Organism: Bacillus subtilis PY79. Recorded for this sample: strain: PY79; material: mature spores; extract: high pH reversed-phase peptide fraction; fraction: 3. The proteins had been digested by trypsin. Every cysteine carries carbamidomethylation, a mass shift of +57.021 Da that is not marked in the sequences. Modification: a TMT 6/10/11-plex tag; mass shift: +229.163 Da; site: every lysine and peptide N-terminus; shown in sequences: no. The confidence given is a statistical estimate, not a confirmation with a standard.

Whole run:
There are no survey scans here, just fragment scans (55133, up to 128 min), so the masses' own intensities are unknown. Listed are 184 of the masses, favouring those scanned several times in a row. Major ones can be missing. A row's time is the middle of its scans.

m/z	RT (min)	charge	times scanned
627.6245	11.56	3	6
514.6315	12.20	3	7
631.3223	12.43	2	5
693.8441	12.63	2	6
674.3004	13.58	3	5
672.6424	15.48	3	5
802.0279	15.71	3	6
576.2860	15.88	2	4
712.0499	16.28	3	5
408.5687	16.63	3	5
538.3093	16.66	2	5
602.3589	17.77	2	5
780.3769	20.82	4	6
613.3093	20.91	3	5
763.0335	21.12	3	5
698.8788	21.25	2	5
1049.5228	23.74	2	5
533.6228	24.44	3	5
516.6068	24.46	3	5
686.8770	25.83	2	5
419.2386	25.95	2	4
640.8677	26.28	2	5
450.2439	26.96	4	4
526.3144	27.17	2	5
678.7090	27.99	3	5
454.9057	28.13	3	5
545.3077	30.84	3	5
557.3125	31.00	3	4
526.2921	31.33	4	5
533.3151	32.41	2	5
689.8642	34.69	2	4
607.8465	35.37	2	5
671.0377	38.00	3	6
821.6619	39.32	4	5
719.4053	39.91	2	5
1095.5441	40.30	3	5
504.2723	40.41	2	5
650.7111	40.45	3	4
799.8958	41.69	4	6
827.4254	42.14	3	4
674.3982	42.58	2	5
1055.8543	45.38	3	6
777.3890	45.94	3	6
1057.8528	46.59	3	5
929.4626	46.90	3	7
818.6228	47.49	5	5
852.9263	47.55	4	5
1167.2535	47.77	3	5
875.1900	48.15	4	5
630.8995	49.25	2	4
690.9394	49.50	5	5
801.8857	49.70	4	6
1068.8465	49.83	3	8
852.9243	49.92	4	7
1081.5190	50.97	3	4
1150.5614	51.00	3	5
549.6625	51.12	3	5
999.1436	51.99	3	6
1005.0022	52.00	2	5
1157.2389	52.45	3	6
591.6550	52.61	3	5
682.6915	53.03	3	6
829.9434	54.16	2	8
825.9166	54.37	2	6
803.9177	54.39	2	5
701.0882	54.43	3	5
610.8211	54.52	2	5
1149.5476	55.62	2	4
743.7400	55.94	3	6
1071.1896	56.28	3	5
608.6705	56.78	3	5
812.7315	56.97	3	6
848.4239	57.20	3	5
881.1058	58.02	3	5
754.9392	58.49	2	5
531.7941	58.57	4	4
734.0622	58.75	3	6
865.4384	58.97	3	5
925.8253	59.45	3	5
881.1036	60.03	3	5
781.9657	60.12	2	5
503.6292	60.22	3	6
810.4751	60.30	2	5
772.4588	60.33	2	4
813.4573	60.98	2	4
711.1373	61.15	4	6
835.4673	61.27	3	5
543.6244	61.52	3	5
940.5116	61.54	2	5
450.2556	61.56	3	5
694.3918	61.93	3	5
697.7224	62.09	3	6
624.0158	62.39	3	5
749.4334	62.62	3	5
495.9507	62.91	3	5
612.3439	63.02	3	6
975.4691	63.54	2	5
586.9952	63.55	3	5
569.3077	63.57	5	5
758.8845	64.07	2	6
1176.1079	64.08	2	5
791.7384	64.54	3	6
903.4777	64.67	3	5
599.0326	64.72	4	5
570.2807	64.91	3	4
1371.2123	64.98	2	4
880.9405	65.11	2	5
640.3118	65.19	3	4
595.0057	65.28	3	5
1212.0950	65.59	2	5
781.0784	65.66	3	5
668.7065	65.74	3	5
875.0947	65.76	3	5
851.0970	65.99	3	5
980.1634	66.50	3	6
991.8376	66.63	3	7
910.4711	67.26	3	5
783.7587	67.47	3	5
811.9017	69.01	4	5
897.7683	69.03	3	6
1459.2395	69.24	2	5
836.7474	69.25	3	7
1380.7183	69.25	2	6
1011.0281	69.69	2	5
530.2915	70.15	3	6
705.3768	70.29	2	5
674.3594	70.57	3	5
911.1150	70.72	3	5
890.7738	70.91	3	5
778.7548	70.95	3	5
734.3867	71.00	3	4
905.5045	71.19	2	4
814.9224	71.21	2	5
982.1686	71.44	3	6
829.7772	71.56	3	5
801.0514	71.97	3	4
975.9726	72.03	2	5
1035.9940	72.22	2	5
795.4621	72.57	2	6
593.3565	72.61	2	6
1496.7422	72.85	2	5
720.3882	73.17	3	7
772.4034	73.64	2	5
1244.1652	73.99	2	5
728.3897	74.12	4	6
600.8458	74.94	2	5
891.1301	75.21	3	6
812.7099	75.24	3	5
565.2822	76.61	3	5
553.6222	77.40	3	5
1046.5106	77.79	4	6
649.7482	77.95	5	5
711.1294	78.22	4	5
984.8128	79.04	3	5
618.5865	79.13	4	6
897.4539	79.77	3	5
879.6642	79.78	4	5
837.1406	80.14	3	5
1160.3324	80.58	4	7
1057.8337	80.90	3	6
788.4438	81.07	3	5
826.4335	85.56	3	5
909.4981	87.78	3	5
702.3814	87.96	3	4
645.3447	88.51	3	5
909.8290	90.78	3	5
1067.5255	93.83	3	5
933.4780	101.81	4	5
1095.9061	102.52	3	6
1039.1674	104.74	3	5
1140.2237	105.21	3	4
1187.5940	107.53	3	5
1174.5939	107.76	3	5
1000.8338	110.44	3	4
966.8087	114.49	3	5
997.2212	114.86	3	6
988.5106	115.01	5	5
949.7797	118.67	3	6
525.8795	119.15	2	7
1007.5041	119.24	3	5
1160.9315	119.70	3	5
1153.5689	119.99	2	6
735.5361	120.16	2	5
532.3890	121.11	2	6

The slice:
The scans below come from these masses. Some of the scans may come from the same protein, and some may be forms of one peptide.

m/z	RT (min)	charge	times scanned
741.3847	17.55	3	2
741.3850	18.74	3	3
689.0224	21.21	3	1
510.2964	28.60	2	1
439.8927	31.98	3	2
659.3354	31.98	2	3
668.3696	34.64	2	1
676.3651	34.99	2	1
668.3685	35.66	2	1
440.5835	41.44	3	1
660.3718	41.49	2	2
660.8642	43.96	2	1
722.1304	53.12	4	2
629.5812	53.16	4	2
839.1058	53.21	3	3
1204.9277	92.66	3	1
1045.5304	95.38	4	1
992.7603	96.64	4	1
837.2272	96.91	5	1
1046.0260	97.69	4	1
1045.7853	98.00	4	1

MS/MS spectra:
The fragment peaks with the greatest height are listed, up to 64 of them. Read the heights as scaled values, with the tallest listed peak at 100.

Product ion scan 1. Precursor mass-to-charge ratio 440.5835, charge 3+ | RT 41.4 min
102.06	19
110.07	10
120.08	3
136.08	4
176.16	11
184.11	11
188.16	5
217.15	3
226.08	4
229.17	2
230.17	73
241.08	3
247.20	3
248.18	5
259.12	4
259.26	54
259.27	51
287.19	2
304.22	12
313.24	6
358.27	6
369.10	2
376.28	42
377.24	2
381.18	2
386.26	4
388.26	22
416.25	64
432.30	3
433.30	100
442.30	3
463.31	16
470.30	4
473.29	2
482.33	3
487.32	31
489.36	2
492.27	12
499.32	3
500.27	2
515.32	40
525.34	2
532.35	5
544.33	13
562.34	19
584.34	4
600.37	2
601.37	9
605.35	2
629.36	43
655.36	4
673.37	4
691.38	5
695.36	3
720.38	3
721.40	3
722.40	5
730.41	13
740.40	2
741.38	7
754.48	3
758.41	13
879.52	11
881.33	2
Peaks accounted for: {"y(2)": 433.30, "intact tag": 230.17, "b(1)": 416.25, "b(3)": 629.36, "y(1)": 376.28, "b(2)": 515.32, "a(2)": 487.32, "a(1)": 388.26, "y(3)": 562.34, "E immonium": 102.06, "a(4)": 730.41, "y(3)-H2O": 544.33, "b(4)": 758.41, "a(3)": 601.37, "b(4)-NH3": 741.38, "y(1)-H2O": 358.27, "y(4)": 691.38, "y(4)-H2O": 673.37, "y(2)++": 217.15, "b(4)-H2O": 740.40}
Proposed sequence: WVNEEGK, probability 99%
Protein: Catalase X (katX, P94377)

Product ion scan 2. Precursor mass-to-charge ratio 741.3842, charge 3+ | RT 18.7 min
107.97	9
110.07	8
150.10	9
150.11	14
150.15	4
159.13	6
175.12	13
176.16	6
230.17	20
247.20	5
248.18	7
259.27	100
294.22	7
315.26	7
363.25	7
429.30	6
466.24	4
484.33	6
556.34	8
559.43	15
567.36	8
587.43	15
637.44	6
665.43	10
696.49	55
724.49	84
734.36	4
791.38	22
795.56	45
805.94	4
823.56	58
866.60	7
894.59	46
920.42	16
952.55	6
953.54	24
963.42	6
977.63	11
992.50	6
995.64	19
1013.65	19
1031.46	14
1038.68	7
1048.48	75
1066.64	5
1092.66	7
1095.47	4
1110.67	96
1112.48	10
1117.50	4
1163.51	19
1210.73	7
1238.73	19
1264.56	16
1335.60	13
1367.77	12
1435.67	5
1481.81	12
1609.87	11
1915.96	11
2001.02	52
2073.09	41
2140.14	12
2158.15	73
Peaks accounted for: {"b(6)": 1110.67, "b(2)": 724.49, "y(9)-CH4SO": 1048.48, "b(3)": 823.56, "a(2)": 696.49, "b(4)": 894.59, "a(3)": 795.56, "y(7)-CH4SO": 791.38, "intact tag": 230.17, "b(5)": 995.64, "y(10)-CH4SO": 1163.51, "b(7)": 1238.73, "y(11)-CH4SO": 1264.56, "y(8)-CH4SO": 920.42, "a(1)": 559.43, "b(1)": 587.43, "y(12)-CH4SO": 1335.60, "y(1)": 175.12, "b(10)": 1481.81, "b(8)": 1367.77, "b(5)-H2O": 977.63, "b(11)": 1609.87, "y(9)": 1112.48, "H immonium": 110.07, "b(6)-H2O": 1092.66, "b(1)++": 294.22, "a(4)": 866.60, "a(7)": 1210.73, "y(6)-CH4SO": 734.36, "y(3)": 466.24}
Proposed sequence: KHVATN[Deamidated]QEGGQM[Oxidation]QYR, probability 99%
Protein: Catalase X (katX, P94377)

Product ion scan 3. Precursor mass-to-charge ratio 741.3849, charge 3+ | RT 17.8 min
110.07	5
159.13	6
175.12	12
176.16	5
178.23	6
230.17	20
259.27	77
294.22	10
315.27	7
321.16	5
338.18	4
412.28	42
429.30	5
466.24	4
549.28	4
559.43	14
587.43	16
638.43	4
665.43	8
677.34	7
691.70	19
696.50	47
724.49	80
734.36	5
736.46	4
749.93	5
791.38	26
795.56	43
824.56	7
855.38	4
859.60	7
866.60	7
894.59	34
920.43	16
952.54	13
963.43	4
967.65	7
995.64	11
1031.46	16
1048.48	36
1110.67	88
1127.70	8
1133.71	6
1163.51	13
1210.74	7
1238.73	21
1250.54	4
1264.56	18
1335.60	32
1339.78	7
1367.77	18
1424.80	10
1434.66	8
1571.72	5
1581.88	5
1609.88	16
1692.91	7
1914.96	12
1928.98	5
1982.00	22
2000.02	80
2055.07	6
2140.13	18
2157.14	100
Same precursor as scan 2. Recurring here: that scan's b(4), b(5), b(6), b(7), b(8), b(11), y(1) and y(3).
Peaks accounted for: {"b(6)": 1110.67, "b(2)": 724.49, "a(2)": 696.50, "a(3)": 795.56, "b(3)++": 412.28, "y(9)-CH4SO": 1048.48, "b(4)": 894.59, "y(12)-CH4SO": 1335.60, "y(7)-CH4SO": 791.38, "b(7)": 1238.73, "intact tag": 230.17, "y(11)-CH4SO": 1264.56, "b(8)": 1367.77, "b(1)": 587.43, "b(11)": 1609.88, "y(8)-CH4SO": 920.43, "a(1)": 559.43, "y(10)-CH4SO": 1163.51, "y(1)": 175.12, "b(5)": 995.64, "b(1)++": 294.22, "b(9)": 1424.80, "y(13)-CH4SO": 1434.66, "a(4)": 866.60, "a(8)": 1339.78, "a(7)": 1210.74, "y(5)-CH4SO": 677.34, "b(12)-CH4SO": 1692.91, "a(5)": 967.65, "a(11)": 1581.88, "y(2)-NH3": 321.16, "y(14)-CH4SO": 1571.72, "H immonium": 110.07, "y(6)-CH4SO": 734.36, "y(3)": 466.24, "y(7)": 855.38, "y(4)-CH4SO": 549.28, "y(2)": 338.18}
Proposed sequence: KHVATN[Deamidated]QEGGQM[Oxidation]QYR, probability 90% or KHVATNQ[Deamidated]EGGQM[Oxidation]QYR, probability 5%
The fragments leave the site open.
Protein: Catalase X (katX, P94377)

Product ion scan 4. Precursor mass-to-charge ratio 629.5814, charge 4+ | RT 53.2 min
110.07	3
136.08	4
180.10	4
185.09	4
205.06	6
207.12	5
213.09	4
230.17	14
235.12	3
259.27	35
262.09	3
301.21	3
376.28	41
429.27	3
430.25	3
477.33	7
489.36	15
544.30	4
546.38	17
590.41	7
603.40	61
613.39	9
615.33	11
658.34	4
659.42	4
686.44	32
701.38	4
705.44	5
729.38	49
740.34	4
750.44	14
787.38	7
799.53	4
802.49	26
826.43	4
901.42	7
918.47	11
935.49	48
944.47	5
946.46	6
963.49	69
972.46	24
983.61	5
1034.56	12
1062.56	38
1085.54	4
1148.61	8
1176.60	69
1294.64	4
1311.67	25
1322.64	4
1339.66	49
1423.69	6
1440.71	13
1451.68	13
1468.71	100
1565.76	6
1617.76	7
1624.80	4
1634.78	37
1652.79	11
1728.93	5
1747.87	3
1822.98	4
Peaks accounted for: {"b(11)": 1468.71, "b(7)": 963.49, "b(9)": 1176.60, "y(4)": 603.40, "b(5)": 729.38, "b(10)": 1339.66, "a(7)": 935.49, "y(1)": 376.28, "b(8)": 1062.56, "b(13)-H2O": 1634.78, "y(5)-CH4SO": 686.44, "a(10)": 1311.67, "y(3)": 546.38, "y(2)": 489.36, "y(5)": 750.44, "intact tag": 230.17, "b(11)-NH3": 1451.68, "a(11)": 1440.71, "a(8)": 1034.56, "b(4)": 615.33, "b(13)": 1652.79, "a(9)": 1148.61, "b(12)": 1565.76, "b(7)-NH3": 946.46, "internal M[Oxidation]G": 205.06, "internal PH-CO": 207.12, "y(8)-CH4SO": 983.61, "a(13)": 1624.80, "b(6)": 826.43, "a(5)": 701.38, "Y immonium": 136.08, "b(10)-NH3": 1322.64, "y(6)-CH4SO": 799.53, "internal PHVNYE": 740.34, "internal PS": 185.09, "b(1)": 301.21, "b(2)": 430.25, "b(14)-H2O": 1747.87, "internal PH": 235.12, "internal M[Oxidation]GG": 262.09, "H immonium": 110.07}
Proposed sequence: AEGQNPHVNYEPSIM[Oxidation]GGLK, probability 99%
Protein: Catalase X (katX, P94377)

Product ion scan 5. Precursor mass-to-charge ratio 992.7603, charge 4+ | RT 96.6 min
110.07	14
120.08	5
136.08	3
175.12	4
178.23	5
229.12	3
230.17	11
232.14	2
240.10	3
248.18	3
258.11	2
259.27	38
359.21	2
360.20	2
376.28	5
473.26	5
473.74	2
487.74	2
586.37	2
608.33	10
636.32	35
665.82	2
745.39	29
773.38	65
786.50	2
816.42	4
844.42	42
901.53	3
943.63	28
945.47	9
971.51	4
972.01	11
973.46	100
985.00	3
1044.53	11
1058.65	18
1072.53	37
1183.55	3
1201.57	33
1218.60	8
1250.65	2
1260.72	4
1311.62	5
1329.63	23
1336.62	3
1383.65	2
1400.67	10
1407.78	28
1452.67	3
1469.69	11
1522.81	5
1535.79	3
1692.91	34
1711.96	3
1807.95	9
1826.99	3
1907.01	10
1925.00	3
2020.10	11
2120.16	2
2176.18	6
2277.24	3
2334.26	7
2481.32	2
Peaks accounted for: {"b(6)": 973.46, "b(4)": 773.38, "b(5)": 844.42, "b(7)": 1072.53, "b(3)": 636.32, "y(13)": 1692.91, "b(8)": 1201.57, "a(4)": 745.39, "y(10)": 1407.78, "y(6)": 943.63, "b(9)": 1329.63, "y(7)": 1058.65, "H immonium": 110.07, "intact tag": 230.17, "b(11)-H2O": 1469.69, "y(16)": 2020.10, "a(3)": 608.33, "b(10)": 1400.67, "y(15)": 1907.01, "a(6)": 945.47, "y(14)": 1807.95, "y(20)": 2334.26, "y(18)": 2176.18, "b(2)": 473.26, "b(9)-H2O": 1311.62, "F immonium": 120.08, "y(11)": 1522.81, "a(5)": 816.42, "y(9)": 1260.72, "y(1)": 175.12, "y(19)": 2277.24, "Y immonium": 136.08, "b(8)-H2O": 1183.55, "internal EQ-H2O": 240.10, "internal EV": 229.12, "y(21)": 2481.32, "b(1)": 359.21, "y(5)": 586.37, "y(2)": 232.14, "b(10)-NH3": 1383.65, "y(3)": 360.20, "internal EQ": 258.11}
Proposed sequence: ENYHAEVEQASFGTGVLVDGLDFSDDKLLQGR, probability 99%
Protein: Catalase X (katX, P94377)

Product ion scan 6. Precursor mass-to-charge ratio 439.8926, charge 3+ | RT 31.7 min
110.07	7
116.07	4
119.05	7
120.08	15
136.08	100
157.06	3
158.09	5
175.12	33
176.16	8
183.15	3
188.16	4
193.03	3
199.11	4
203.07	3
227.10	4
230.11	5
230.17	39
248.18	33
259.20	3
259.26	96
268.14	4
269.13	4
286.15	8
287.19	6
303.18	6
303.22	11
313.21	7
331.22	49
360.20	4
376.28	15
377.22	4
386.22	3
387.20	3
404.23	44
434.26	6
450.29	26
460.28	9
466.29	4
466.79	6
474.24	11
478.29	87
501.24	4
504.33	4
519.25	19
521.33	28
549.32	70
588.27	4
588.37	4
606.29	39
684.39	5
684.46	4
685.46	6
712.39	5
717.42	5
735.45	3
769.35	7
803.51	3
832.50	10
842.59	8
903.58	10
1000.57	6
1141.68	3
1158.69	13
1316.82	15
Peaks accounted for: {"Y immonium": 136.08, "b(2)": 478.29, "b(3)": 549.32, "b(1)": 331.22, "y(3)": 404.23, "intact tag": 230.17, "y(5)": 606.29, "y(1)": 175.12, "a(3)": 521.33, "a(2)": 450.29, "y(4)": 519.25, "F immonium": 120.08, "a(1)": 303.22, "b(2)-H2O": 460.28, "y(2)-NH3": 286.15, "y(6)": 769.35, "y(2)": 303.18, "y(1)-NH3": 158.09, "a(4)": 684.39, "internal TQ": 230.11, "b(4)": 712.39, "y(5)-H2O": 588.27, "y(4)-H2O": 501.24, "y(3)-NH3": 387.20, "internal SD": 203.07, "y(3)-H2O": 386.22}
Proposed sequence: TFAYSDTQR, probability 99%
Protein: Catalase X (katX, P94377)

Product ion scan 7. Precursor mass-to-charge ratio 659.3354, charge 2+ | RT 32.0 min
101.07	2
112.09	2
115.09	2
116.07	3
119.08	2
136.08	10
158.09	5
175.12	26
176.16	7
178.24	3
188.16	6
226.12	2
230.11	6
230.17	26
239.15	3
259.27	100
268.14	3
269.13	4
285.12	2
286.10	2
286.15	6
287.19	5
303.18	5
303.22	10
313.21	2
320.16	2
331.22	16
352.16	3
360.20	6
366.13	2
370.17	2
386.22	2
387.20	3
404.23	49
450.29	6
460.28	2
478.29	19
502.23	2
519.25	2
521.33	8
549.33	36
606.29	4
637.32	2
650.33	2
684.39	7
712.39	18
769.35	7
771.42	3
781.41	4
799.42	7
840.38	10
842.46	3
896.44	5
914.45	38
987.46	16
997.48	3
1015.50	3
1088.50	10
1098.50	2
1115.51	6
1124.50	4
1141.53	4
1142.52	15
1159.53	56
Same neutral mass as scan 6, in a different charge state and at about the same time. Recurring here: that scan's b(3), b(4), y(1), y(2), y(3), y(4), y(5) and y(6).
Peaks accounted for: {"y(3)": 404.23, "b(6)": 914.45, "b(3)": 549.33, "intact tag": 230.17, "y(1)": 175.12, "b(2)": 478.29, "b(4)": 712.39, "y(8)": 987.46, "b(1)": 331.22, "a(1)": 303.22, "Y immonium": 136.08, "y(7)": 840.38, "a(3)": 521.33, "b(5)": 799.42, "a(4)": 684.39, "y(6)": 769.35, "a(2)": 450.29, "internal TQ": 230.11, "y(2)-NH3": 286.15, "y(1)-NH3": 158.09, "b(6)-H2O": 896.44, "y(2)": 303.18, "y(5)": 606.29, "b(5)-H2O": 781.41, "b(7)": 1015.50, "y(3)-NH3": 387.20, "b(7)-H2O": 997.48, "a(5)": 771.42, "Q immonium": 101.07, "parent-H2O++": 650.33, "R-NH3 immonium": 112.09, "y(4)": 519.25, "y(4)-NH3": 502.23, "b(2)-H2O": 460.28, "internal YSD": 366.13, "y(3)-H2O": 386.22}
Proposed sequence: TFAYSDTQR, probability 99%
Protein: Catalase X (katX, P94377)

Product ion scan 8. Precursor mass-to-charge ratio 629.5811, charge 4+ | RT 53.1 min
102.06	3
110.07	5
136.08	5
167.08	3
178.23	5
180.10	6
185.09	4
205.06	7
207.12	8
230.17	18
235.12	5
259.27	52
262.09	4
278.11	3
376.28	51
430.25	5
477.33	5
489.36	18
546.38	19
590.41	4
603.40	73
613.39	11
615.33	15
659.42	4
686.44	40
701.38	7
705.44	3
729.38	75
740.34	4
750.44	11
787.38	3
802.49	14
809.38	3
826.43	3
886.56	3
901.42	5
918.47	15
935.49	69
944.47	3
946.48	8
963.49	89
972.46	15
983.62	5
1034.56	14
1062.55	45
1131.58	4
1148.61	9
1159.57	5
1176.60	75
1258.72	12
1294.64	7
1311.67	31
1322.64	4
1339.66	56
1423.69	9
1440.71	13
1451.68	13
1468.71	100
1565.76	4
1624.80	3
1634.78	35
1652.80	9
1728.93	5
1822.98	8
The same precursor as scan 4 and at about the same time. The peaks in common include that scan's b(11), b(12), b(13), y(1), y(2), y(3), y(4) and y(5).
Peaks accounted for: {"b(11)": 1468.71, "b(7)": 963.49, "b(5)": 729.38, "b(9)": 1176.60, "y(4)": 603.40, "a(7)": 935.49, "b(10)": 1339.66, "y(1)": 376.28, "b(8)": 1062.55, "y(5)-CH4SO": 686.44, "b(13)-H2O": 1634.78, "a(10)": 1311.67, "y(3)": 546.38, "y(2)": 489.36, "intact tag": 230.17, "b(4)": 615.33, "a(8)": 1034.56, "a(11)": 1440.71, "b(11)-NH3": 1451.68, "y(5)": 750.44, "b(13)": 1652.80, "a(9)": 1148.61, "internal PH-CO": 207.12, "internal M[Oxidation]G": 205.06, "a(5)": 701.38, "b(2)": 430.25, "b(9)-NH3": 1159.57, "Y immonium": 136.08, "y(8)-CH4SO": 983.62, "internal PH": 235.12, "H immonium": 110.07, "internal PS": 185.09, "b(12)": 1565.76, "b(10)-NH3": 1322.64, "internal M[Oxidation]GG": 262.09, "internal PHVNYE": 740.34, "internal PS-H2O": 167.08, "E immonium": 102.06, "internal NY": 278.11, "b(6)": 826.43, "a(13)": 1624.80, "y(7)-CH4SO": 886.56}
Proposed sequence: AEGQNPHVNYEPSIM[Oxidation]GGLK, probability 99%
Protein: Catalase X (katX, P94377)

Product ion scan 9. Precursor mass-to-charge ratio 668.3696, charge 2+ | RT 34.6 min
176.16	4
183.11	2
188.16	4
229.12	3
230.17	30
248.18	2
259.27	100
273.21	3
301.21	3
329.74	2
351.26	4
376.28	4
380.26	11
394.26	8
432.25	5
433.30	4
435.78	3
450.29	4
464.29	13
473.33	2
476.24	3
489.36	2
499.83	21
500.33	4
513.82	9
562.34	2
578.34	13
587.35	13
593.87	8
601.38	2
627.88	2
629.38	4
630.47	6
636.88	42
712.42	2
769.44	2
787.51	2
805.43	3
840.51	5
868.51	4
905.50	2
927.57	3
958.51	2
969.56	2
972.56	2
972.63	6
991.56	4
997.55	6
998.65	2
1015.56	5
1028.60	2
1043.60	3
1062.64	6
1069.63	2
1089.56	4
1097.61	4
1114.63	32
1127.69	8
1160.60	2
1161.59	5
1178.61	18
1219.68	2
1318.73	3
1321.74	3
Peaks accounted for: {"intact tag": 230.17, "b(1)": 432.25, "y(1)": 376.28, "y(2)": 433.30, "y(5)": 805.43, "y(3)": 562.34}
Proposed sequence: W[Oxidation]VNEEGK, probability 40%
Protein: Catalase X (katX, P94377), if the peptide is right

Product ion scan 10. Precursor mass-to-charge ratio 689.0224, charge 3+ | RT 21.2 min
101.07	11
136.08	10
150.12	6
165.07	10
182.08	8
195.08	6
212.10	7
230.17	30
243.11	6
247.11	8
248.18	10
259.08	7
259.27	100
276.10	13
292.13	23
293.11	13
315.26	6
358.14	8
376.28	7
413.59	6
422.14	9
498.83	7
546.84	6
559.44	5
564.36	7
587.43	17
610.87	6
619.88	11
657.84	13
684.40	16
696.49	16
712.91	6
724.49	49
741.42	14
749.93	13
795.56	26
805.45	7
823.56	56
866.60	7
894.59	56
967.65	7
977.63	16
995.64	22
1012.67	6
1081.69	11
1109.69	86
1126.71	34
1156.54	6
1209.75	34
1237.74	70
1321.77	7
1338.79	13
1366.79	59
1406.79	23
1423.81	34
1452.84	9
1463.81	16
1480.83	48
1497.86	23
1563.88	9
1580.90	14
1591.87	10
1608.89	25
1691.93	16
Against scan 2, this peptide measures about 157.09 Da lighter. Recurring here: that scan's b(1), b(2), b(3), b(4) and b(5).
Peaks accounted for: {"b(6)": 1109.69, "b(7)": 1237.74, "b(8)": 1366.79, "b(3)": 823.56, "b(4)": 894.59, "b(2)": 724.49, "b(10)": 1480.83, "a(7)": 1209.75, "b(9)": 1423.81, "intact tag": 230.17, "a(3)": 795.56, "b(11)": 1608.89, "y(2)-H2O": 292.13, "b(9)-NH3": 1406.79, "b(5)": 995.64, "b(1)": 587.43, "a(2)": 696.49, "b(5)-H2O": 977.63, "b(12)-CH4SO": 1691.93, "b(10)-NH3": 1463.81, "a(11)": 1580.90, "internal QM[Oxidation]": 276.10, "a(8)": 1338.79, "y(2)-NH3": 293.11, "Q immonium": 101.07, "a(6)": 1081.69, "Y immonium": 136.08, "b(11)-NH3": 1591.87, "a(10)": 1452.84, "y(1)": 182.08, "a(4)": 866.60, "a(5)": 967.65, "b(7)-NH3++": 610.87, "internal NQ": 243.11, "a(1)": 559.44}
Proposed sequence: KHVATNQEGGQM[Oxidation]QY, probability 99%
Protein: Catalase X (katX, P94377)

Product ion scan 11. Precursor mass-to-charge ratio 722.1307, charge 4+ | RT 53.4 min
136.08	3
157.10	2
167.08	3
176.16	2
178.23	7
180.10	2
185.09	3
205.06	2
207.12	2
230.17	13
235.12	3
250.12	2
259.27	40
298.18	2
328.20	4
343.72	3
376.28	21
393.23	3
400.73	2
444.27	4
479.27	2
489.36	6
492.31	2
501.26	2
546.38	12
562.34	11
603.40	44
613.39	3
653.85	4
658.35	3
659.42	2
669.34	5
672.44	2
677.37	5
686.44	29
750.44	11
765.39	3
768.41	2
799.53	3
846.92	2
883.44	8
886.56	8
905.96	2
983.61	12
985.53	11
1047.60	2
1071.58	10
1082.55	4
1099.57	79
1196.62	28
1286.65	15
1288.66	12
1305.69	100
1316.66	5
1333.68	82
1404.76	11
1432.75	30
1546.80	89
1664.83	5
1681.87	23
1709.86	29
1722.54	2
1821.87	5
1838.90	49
Relative to scan 4, this peptide measures about 370.20 Da heavier. The peaks in common include that scan's y(1), y(2), y(3), y(4) and y(5). Moved by the same mass: scan 4's b(4) to 985.53 (b(7) here), b(5) to 1099.57 (b(8) here), b(6) to 1196.62 (b(9) here), b(7) to 1333.68 (b(10) here), b(8) to 1432.75 (b(11) here).
Peaks accounted for: {"a(10)": 1305.69, "b(12)": 1546.80, "b(10)": 1333.68, "b(8)": 1099.57, "b(14)": 1838.90, "y(4)": 603.40, "b(11)": 1432.75, "y(5)-CH4SO": 686.44, "b(13)": 1709.86, "b(9)": 1196.62, "a(13)": 1681.87, "y(1)": 376.28, "intact tag": 230.17, "y(8)-CH4SO": 983.61, "y(3)": 546.38, "y(5)": 750.44, "b(7)": 985.53, "a(11)": 1404.76, "a(8)": 1071.58, "y(7)-CH4SO": 886.56, "y(2)": 489.36, "b(10)-NH3": 1316.66, "b(14)-NH3": 1821.87, "b(2)": 444.27, "b(8)-NH3": 1082.55, "Y immonium": 136.08, "internal PH": 235.12, "y(6)-CH4SO": 799.53, "internal PS": 185.09, "b(12)-NH3++": 765.39, "internal PS-H2O": 167.08, "y(12)-NH3++": 768.41, "b(5)++": 400.73, "y(8)": 1047.60, "internal M[Oxidation]G": 205.06, "internal PH-CO": 207.12, "internal PSI": 298.18, "internal PS-CO": 157.10, "b(13)-NH3++": 846.92}
Proposed sequence: VDRAEGQNPHVNYEPSIM[Oxidation]GGLK, probability 99%
Protein: Catalase X (katX, P94377)

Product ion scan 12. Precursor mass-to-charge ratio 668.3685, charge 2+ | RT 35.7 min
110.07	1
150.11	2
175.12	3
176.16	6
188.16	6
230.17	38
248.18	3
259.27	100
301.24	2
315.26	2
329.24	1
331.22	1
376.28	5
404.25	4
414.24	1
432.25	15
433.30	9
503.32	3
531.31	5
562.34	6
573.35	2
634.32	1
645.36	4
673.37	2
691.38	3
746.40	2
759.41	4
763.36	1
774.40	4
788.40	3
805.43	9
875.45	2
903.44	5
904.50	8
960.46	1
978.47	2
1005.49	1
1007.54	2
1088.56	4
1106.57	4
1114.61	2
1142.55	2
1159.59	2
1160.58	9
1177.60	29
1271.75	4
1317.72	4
Compared with scan 1, this peptide measures about 15.99 Da heavier. Recurring here: that scan's y(1), y(2), y(3) and y(4). Shifted by that mass: that scan's b(1) to 432.25, b(2) to 531.31, b(3) to 645.36, b(4) to 774.40.
Peaks accounted for: {"intact tag": 230.17, "b(1)": 432.25, "y(5)": 805.43, "y(2)": 433.30, "y(6)": 904.50, "y(3)": 562.34, "y(1)": 376.28, "b(5)": 903.44, "b(2)": 531.31, "b(4)": 774.40, "b(3)": 645.36, "a(1)": 404.25, "a(2)": 503.32, "y(4)": 691.38, "y(5)-NH3": 788.40, "a(4)": 746.40, "a(5)": 875.45, "y(4)-H2O": 673.37, "b(6)": 960.46}
Proposed sequence: W[Oxidation]VNEEGK, probability 90%
Protein: Catalase X (katX, P94377)

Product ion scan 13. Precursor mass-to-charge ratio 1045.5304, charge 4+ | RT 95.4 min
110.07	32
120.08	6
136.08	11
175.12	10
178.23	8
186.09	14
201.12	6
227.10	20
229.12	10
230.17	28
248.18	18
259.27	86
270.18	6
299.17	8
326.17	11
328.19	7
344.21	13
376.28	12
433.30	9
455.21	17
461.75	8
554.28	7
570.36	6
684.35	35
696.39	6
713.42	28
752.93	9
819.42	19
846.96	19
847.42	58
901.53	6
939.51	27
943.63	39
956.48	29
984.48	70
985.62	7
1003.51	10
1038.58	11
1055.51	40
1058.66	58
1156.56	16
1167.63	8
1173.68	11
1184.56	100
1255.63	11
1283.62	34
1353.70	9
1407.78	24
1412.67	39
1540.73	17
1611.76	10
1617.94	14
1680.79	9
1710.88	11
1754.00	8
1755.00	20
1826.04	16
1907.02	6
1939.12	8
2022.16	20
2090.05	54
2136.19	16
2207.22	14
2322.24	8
Against scan 5, this peptide measures about 211.08 Da heavier. The peaks in common include scan 5's y(1), y(6), y(7), y(10) and y(15). Moved by the same mass: that scan's b(2) to 684.35 (b(4) here), b(3) to 847.42 (b(5) here), b(4) to 984.48 (b(6) here), b(5) to 1055.51 (b(7) here), b(6) to 1184.56 (b(8) here).
Peaks accounted for: {"b(8)": 1184.56, "b(6)": 984.48, "y(7)": 1058.66, "b(5)": 847.42, "b(7)": 1055.51, "b(10)": 1412.67, "y(6)": 943.63, "b(4)": 684.35, "b(9)": 1283.62, "H immonium": 110.07, "a(6)": 956.48, "intact tag": 230.17, "y(10)": 1407.78, "internal PE": 227.10, "a(5)": 819.42, "y(13)++": 846.96, "b(11)": 1540.73, "a(8)": 1156.56, "internal QG": 186.09, "b(1)": 344.21, "Y immonium": 136.08, "a(9)": 1255.63, "y(8)": 1173.68, "b(12)": 1611.76, "internal EV": 229.12, "y(1)": 175.12, "b(13)-H2O": 1680.79, "y(20)++": 1167.63, "internal LQG": 299.17, "internal LVD": 328.19, "y(15)": 1907.02, "F immonium": 120.08, "internal EV-CO": 201.12, "internal GVL": 270.18}
Proposed sequence: NPENYHAEVEQASFGTGVLVDGLDFSDDKLLQGR, probability 99%
Protein: Catalase X (katX, P94377)

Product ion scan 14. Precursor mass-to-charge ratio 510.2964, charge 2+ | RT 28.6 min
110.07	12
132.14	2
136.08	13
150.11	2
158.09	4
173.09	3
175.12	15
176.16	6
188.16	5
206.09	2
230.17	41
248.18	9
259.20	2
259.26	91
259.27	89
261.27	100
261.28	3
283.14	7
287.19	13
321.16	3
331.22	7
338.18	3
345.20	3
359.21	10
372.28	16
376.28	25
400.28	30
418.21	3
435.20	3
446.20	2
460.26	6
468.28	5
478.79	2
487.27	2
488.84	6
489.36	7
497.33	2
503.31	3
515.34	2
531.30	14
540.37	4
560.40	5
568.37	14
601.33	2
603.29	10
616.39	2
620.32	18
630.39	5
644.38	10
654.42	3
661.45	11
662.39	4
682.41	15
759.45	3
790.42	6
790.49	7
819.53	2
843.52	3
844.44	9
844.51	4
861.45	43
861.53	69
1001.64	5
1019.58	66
Peaks accounted for: {"parent": 1019.58, "intact tag": 230.17, "b(2)": 400.28, "y(5)": 620.32, "a(2)": 372.28, "b(5)": 682.41, "y(1)": 175.12, "b(4)": 568.37, "b(1)": 287.19, "Y immonium": 136.08, "y(5)-NH3": 603.29, "y(1)-NH3": 158.09, "a(4)": 540.37, "y(2)-NH3": 321.16, "y(3)-NH3": 435.20, "a(5)": 654.42, "y(2)": 338.18, "b(3)": 497.33, "a(1)": 259.20}
Proposed sequence: GIPANYR, probability 99%
Protein: Catalase X (katX, P94377)

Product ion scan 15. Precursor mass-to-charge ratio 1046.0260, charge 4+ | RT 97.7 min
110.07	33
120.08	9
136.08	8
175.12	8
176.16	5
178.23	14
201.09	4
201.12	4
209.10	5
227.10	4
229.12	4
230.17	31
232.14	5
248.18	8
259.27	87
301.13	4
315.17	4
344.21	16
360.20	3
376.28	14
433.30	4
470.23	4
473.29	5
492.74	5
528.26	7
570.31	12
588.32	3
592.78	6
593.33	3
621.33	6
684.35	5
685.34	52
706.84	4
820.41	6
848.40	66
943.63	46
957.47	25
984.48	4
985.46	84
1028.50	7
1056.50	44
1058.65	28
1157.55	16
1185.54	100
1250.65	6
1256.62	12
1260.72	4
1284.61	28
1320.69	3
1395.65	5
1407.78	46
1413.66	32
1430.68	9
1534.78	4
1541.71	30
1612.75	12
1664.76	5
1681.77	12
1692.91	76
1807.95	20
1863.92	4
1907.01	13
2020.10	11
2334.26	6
Peaks accounted for: {"b(8)": 1185.54, "b(6)": 985.46, "y(13)": 1692.91, "b(5)": 848.40, "b(4)": 685.34, "y(10)": 1407.78, "y(6)": 943.63, "b(7)": 1056.50, "H immonium": 110.07, "b(10)": 1413.66, "intact tag": 230.17, "b(11)": 1541.71, "b(9)": 1284.61, "y(7)": 1058.65, "a(6)": 957.47, "y(14)": 1807.95, "b(1)": 344.21, "a(8)": 1157.55, "y(15)": 1907.01, "b(3)": 570.31, "b(13)-H2O": 1681.77, "a(9)": 1256.62, "b(12)": 1612.75, "y(16)": 2020.10, "F immonium": 120.08, "Y immonium": 136.08, "y(1)": 175.12, "a(7)": 1028.50, "y(20)": 2334.26, "a(5)": 820.41, "y(4)": 473.29, "internal HA": 209.10, "b(10)-H2O": 1395.65, "y(2)": 232.14, "y(9)": 1260.72, "internal GTGV": 315.17, "internal PE": 227.10, "internal EV": 229.12, "internal YH": 301.13, "internal AE": 201.09, "internal EV-CO": 201.12, "y(3)": 360.20, "internal DDK": 588.32}
Proposed sequence: NPEN[Deamidated]YHAEVEQASFGTGVLVDGLDFSDDKLLQGR at M+1, probability 90%
Protein: Catalase X (katX, P94377)

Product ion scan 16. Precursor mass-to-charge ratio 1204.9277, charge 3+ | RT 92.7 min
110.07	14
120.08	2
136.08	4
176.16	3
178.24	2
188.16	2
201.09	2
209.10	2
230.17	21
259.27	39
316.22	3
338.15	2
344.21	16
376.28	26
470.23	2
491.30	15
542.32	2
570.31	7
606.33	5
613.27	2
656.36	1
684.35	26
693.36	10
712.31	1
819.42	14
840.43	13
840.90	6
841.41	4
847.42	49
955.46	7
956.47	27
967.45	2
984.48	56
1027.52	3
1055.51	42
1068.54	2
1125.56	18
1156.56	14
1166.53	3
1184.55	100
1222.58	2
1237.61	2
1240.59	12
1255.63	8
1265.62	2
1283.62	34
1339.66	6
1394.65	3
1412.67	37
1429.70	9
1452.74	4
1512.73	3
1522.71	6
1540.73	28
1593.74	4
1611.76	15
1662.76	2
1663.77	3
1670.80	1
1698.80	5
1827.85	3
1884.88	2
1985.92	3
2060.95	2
Peaks accounted for: {"b(8)": 1184.55, "b(6)": 984.48, "b(5)": 847.42, "b(7)": 1055.51, "b(10)": 1412.67, "b(9)": 1283.62, "b(11)": 1540.73, "y(1)": 376.28, "b(4)": 684.35, "intact tag": 230.17, "y(8)": 1125.56, "b(1)": 344.21, "b(12)": 1611.76, "y(2)": 491.30, "H immonium": 110.07, "y(20)-NH3++": 1156.56, "a(5)": 819.42, "y(5)": 840.43, "y(9)": 1240.59, "y(4)": 693.36, "a(9)": 1255.63, "b(3)": 570.31, "y(6)": 955.46, "b(13)-H2O++": 840.90, "y(10)": 1339.66, "b(11)-H2O": 1522.71, "y(3)": 606.33, "b(13)": 1698.80, "y(11)": 1452.74, "b(12)-H2O": 1593.74, "Y immonium": 136.08, "y(18)-H2O++": 1027.52, "b(10)-H2O": 1394.65, "a(1)": 316.22, "y(26)-H2O++": 1512.73, "b(14)-H2O": 1827.85, "b(16)-H2O": 1985.92, "b(9)-H2O": 1265.62, "b(15)-H2O": 1884.88, "F immonium": 120.08, "a(3)": 542.32, "b(17)": 2060.95, "internal HA": 209.10, "b(6)-NH3": 967.45, "y(7)": 1068.54, "internal HAE": 338.15, "y(9)-H2O": 1222.58, "internal AE": 201.09, "a(4)": 656.36, "a(13)": 1670.80, "internal PENYHA": 712.31}
Proposed sequence: NPENYHAEVEQASFGTGVLVDGLDFSDDK at M+1, probability 99%
Protein: Catalase X (katX, P94377)

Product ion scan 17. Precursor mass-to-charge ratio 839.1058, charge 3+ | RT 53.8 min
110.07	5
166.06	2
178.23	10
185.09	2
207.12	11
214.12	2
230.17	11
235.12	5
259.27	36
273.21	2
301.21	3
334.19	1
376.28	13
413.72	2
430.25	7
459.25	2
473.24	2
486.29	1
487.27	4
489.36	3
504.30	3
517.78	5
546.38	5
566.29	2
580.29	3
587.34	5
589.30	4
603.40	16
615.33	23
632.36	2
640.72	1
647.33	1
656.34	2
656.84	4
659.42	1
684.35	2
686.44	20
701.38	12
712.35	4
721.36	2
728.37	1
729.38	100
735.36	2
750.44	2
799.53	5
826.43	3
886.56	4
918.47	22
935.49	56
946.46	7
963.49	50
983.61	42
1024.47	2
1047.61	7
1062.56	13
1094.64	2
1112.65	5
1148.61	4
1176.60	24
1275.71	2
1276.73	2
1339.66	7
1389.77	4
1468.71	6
Same neutral mass as scan 8, at another charge. Recurring here: that scan's b(9), b(10), b(11), y(1), y(2), y(3), y(4) and y(5).
Peaks accounted for: {"b(5)": 729.38, "a(7)": 935.49, "b(7)": 963.49, "y(8)-CH4SO": 983.61, "b(9)": 1176.60, "b(4)": 615.33, "y(5)-CH4SO": 686.44, "y(4)": 603.40, "y(1)": 376.28, "b(8)": 1062.56, "a(5)": 701.38, "internal PH-CO": 207.12, "intact tag": 230.17, "b(2)": 430.25, "b(10)": 1339.66, "y(8)": 1047.61, "b(7)-NH3": 946.46, "b(11)": 1468.71, "y(6)-CH4SO": 799.53, "internal PH": 235.12, "y(9)-CH4SO": 1112.65, "H immonium": 110.07, "a(4)": 587.34, "y(3)": 546.38, "b(3)": 487.27, "y(7)-CH4SO": 886.56, "a(9)": 1148.61, "y(11)-CH4SO": 1389.77, "b(5)-NH3": 712.35, "b(9)-NH3++": 580.29, "y(2)": 489.36, "b(6)": 826.43, "b(1)": 301.21, "y(5)": 750.44, "internal PS": 185.09, "b(7)-H2O++": 473.24, "a(1)": 273.21, "internal VN": 214.12, "internal PHV": 334.19}
Proposed sequence: AEGQNPHVNYEPSIM[Oxidation]GGLK, probability 99%
Protein: Catalase X (katX, P94377)

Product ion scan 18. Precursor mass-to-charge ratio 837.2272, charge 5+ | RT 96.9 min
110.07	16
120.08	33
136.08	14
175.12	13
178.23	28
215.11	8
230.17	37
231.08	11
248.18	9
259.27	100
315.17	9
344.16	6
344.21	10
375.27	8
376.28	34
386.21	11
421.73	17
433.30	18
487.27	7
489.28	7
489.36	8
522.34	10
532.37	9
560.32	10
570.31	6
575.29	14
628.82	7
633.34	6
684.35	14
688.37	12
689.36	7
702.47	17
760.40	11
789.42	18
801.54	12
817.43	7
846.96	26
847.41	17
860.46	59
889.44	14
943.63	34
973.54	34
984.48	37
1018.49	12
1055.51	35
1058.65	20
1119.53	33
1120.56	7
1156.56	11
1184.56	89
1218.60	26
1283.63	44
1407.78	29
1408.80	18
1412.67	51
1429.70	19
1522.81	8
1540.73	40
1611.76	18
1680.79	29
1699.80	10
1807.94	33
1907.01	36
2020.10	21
Peaks accounted for: {"b(8)": 1184.56, "b(10)": 1412.67, "b(9)": 1283.63, "b(11)": 1540.73, "intact tag": 230.17, "b(6)": 984.48, "y(15)": 1907.01, "b(7)": 1055.51, "y(6)": 943.63, "F immonium": 120.08, "y(14)": 1807.94, "b(13)-H2O": 1680.79, "y(10)": 1407.78, "y(13)++": 846.96, "y(16)": 2020.10, "y(7)": 1058.65, "b(12)": 1611.76, "b(5)": 847.41, "H immonium": 110.07, "Y immonium": 136.08, "b(4)": 684.35, "y(1)": 175.12, "a(8)": 1156.56, "b(1)": 344.21, "internal GTGV": 315.17, "y(11)": 1522.81, "y(2)-NH3": 215.11, "b(3)": 570.31}
Proposed sequence: NPENYHAEVEQASFGTGVLVDGLDFSDDKLLQGR at M+3, probability 99%
Protein: Catalase X (katX, P94377)

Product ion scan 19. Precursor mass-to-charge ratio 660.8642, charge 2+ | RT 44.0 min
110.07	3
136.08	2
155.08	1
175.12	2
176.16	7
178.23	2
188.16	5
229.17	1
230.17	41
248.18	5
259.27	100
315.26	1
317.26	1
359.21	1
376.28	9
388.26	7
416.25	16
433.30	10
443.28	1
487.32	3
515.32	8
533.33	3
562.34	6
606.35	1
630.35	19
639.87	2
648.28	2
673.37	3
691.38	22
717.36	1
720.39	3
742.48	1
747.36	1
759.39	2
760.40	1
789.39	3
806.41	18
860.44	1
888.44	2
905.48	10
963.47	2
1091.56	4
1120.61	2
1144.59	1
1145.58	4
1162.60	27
Compared with scan 1, the neutral mass is about 0.99 Da heavier. Recurring here: scan 1's b(1), b(2), y(1), y(2), y(3) and y(4). Shifted by that mass: scan 1's b(3) to 630.35, b(4) to 759.39.
Peaks accounted for: {"intact tag": 230.17, "y(4)": 691.38, "b(3)": 630.35, "y(5)": 806.41, "b(1)": 416.25, "y(6)": 905.48, "y(2)": 433.30, "y(1)": 376.28, "b(2)": 515.32, "a(1)": 388.26, "y(3)": 562.34, "y(4)-H2O": 673.37, "y(5)-NH3": 789.39, "a(2)": 487.32, "b(4)": 759.39, "b(5)": 888.44, "a(5)": 860.44}
Proposed sequence: WVN[Deamidated]EEGK, probability 99%
Protein: Catalase X (katX, P94377)

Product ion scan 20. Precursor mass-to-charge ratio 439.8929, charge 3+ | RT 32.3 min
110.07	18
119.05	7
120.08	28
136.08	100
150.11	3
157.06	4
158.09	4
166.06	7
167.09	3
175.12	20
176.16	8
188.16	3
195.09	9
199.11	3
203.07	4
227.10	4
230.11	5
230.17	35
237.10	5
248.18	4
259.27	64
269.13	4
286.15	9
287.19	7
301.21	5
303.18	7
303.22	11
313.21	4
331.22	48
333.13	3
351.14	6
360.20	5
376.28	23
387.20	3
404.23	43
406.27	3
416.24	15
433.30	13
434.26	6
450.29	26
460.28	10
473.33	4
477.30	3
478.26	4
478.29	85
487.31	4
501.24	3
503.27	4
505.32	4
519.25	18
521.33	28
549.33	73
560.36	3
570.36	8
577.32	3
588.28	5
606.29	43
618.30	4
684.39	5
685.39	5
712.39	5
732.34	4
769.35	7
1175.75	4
Same neutral mass as scan 7, in a different charge state and at about the same time. Recurring here: that scan's b(3), b(4), y(1), y(2), y(3), y(4), y(5) and y(6).
Peaks accounted for: {"Y immonium": 136.08, "b(2)": 478.29, "b(3)": 549.33, "b(1)": 331.22, "y(3)": 404.23, "y(5)": 606.29, "intact tag": 230.17, "F immonium": 120.08, "a(3)": 521.33, "a(2)": 450.29, "y(1)": 175.12, "y(4)": 519.25, "a(1)": 303.22, "b(2)-H2O": 460.28, "y(2)-NH3": 286.15, "y(6)": 769.35, "y(2)": 303.18, "b(4)": 712.39, "a(4)": 684.39, "y(5)-H2O": 588.28, "internal TQ": 230.11, "y(1)-NH3": 158.09, "internal SD": 203.07, "y(4)-H2O": 501.24, "y(3)-NH3": 387.20}
Proposed sequence: TFAYSDTQR, probability 99%
Protein: Catalase X (katX, P94377)

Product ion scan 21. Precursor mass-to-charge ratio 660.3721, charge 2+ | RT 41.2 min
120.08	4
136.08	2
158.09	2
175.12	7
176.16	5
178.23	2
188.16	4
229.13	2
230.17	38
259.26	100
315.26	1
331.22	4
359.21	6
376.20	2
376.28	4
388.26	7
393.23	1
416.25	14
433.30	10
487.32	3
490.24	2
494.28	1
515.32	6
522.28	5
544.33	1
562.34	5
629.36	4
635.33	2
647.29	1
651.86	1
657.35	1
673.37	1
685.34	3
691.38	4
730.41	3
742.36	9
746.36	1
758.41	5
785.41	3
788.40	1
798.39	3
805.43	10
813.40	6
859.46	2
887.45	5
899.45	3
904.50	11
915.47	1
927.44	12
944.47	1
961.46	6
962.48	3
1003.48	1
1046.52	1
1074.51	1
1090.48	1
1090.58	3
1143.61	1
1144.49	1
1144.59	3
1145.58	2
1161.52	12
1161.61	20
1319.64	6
Same neutral mass as scan 1, in a different charge state and at about the same time. Recurring here: that scan's b(1), b(2), b(3), b(4), y(1), y(2), y(3) and y(4).
Peaks accounted for: {"intact tag": 230.17, "b(1)": 416.25, "b(6)-NH3": 927.44, "y(6)": 904.50, "y(5)": 805.43, "y(2)": 433.30, "a(1)": 388.26, "b(2)": 515.32, "y(3)": 562.34, "b(4)": 758.41, "b(5)": 887.45, "b(3)": 629.36, "y(1)": 376.28, "y(4)": 691.38, "a(4)": 730.41, "a(2)": 487.32, "a(5)": 859.46, "y(5)-NH3": 788.40, "parent-NH3++": 651.86, "y(4)-H2O": 673.37, "y(3)-H2O": 544.33, "b(6)": 944.47}
Proposed sequence: WVNEEGK, probability 99%
Protein: Catalase X (katX, P94377)
Probably mixed in: EYYGANFAR/2 at m/z 660.33, with y(1) 175.12, y(3) 393.23, b(2) 522.28, y(6) 635.33, b(3) 685.34, b(4) 742.36, y(7) 798.39, b(5) 813.40, y(8) 961.46, b(7) 1074.51

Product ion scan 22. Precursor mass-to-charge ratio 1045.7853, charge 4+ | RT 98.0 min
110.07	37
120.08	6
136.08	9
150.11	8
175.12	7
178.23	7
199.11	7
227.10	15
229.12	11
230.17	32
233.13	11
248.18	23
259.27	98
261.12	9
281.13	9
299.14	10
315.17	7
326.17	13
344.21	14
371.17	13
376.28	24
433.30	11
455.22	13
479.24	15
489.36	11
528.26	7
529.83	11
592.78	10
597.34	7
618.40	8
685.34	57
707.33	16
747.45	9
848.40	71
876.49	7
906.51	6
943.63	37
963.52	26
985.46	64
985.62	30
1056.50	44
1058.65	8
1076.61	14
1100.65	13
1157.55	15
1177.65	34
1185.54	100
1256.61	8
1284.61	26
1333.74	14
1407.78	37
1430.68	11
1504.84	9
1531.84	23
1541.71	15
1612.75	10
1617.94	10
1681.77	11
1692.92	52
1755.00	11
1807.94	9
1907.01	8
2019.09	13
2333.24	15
Relative to scan 13, this peptide measures about 1.02 Da heavier. Recurring here: scan 13's b(1), y(1), y(6), y(7), y(10) and y(15). Shifted by that mass: that scan's b(9) to 1284.61, b(11) to 1541.71.
Peaks accounted for: {"b(8)": 1185.54, "b(5)": 848.40, "b(6)": 985.46, "b(4)": 685.34, "y(13)": 1692.92, "b(7)": 1056.50, "y(10)": 1407.78, "H immonium": 110.07, "y(6)": 943.63, "intact tag": 230.17, "b(9)": 1284.61, "b(10)++": 707.33, "b(11)": 1541.71, "internal PE": 227.10, "a(8)": 1157.55, "b(1)": 344.21, "internal EV": 229.12, "b(13)-H2O": 1681.77, "y(7)++": 529.83, "b(12)": 1612.75, "Y immonium": 136.08, "y(14)": 1807.94, "y(7)": 1058.65, "a(9)": 1256.61, "y(15)": 1907.01, "y(1)": 175.12, "internal GTGV": 315.17, "internal PE-CO": 199.11, "F immonium": 120.08}
Proposed sequence: NPEN[Deamidated]YHAEVEQASFGTGVLVDGLDFSDDKLLQGR, probability 85%
Protein: Catalase X (katX, P94377)

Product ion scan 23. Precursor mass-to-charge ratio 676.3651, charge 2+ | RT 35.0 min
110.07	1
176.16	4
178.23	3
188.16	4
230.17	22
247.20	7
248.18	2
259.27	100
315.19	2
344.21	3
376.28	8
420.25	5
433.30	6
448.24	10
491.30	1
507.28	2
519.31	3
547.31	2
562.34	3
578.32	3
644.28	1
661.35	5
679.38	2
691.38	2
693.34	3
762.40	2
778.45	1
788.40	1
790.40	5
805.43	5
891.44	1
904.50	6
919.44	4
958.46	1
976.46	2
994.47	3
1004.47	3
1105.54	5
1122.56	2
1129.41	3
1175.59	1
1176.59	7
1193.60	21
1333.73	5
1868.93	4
Compared with scan 21, this peptide measures about 31.99 Da heavier. Recurring here: scan 21's y(1), y(2), y(3), y(4), y(5) and y(6). Moved by the same mass: scan 21's b(1) to 448.24, b(2) to 547.31, b(3) to 661.35, b(4) to 790.40, b(5) to 919.44.
Peaks accounted for: {"intact tag": 230.17, "b(1)": 448.24, "y(1)": 376.28, "y(2)": 433.30, "y(6)": 904.50, "b(4)": 790.40, "y(5)": 805.43, "a(1)": 420.25, "b(3)": 661.35, "b(5)": 919.44, "a(2)": 519.31, "y(3)": 562.34, "b(2)": 547.31, "y(4)": 691.38, "a(4)": 762.40, "b(6)": 976.46, "a(5)": 891.44, "y(5)-NH3": 788.40}
Proposed sequence: W[Dioxidation]VNEEGK, probability 90%
Protein: Catalase X (katX, P94377)

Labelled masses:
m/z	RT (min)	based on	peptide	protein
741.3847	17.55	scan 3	KHVATN[Deamidated]QEGGQM[Oxidation]QYR (site uncertain)	katX
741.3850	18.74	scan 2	KHVATN[Deamidated]QEGGQM[Oxidation]QYR	katX
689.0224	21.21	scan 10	KHVATNQEGGQM[Oxidation]QY	katX
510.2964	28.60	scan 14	GIPANYR	katX
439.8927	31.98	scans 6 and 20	TFAYSDTQR	katX
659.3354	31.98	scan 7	TFAYSDTQR	katX
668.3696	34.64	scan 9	W[Oxidation]VNEEGK (only a guess)	katX, if the peptide is right
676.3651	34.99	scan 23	W[Dioxidation]VNEEGK	katX
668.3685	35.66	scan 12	W[Oxidation]VNEEGK	katX
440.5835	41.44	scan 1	WVNEEGK	katX
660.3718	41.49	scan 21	WVNEEGK	katX
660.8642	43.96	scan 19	WVN[Deamidated]EEGK	katX
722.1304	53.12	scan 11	VDRAEGQNPHVNYEPSIM[Oxidation]GGLK	katX
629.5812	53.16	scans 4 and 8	AEGQNPHVNYEPSIM[Oxidation]GGLK	katX
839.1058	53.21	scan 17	AEGQNPHVNYEPSIM[Oxidation]GGLK	katX
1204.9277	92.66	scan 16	NPENYHAEVEQASFGTGVLVDGLDFSDDK at M+1	katX
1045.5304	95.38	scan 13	NPENYHAEVEQASFGTGVLVDGLDFSDDKLLQGR	katX
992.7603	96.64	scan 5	ENYHAEVEQASFGTGVLVDGLDFSDDKLLQGR	katX
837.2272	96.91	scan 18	NPENYHAEVEQASFGTGVLVDGLDFSDDKLLQGR at M+3	katX
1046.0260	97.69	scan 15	NPEN[Deamidated]YHAEVEQASFGTGVLVDGLDFSDDKLLQGR at M+1	katX
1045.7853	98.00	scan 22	NPEN[Deamidated]YHAEVEQASFGTGVLVDGLDFSDDKLLQGR	katX

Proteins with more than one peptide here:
- Scans 1, 2, 3, 4, 5, 6, 7, 8, 10, 11, 12, 13, 14, 15, 16, 17, 18, 19, 20, 21, 22 and 23: 10 peptides of Catalase X (katX, P94377). These scans cover residues 217-223, 235-241, 334-376 and 393-429 of its 547 residues. Scan 9 may belong here too.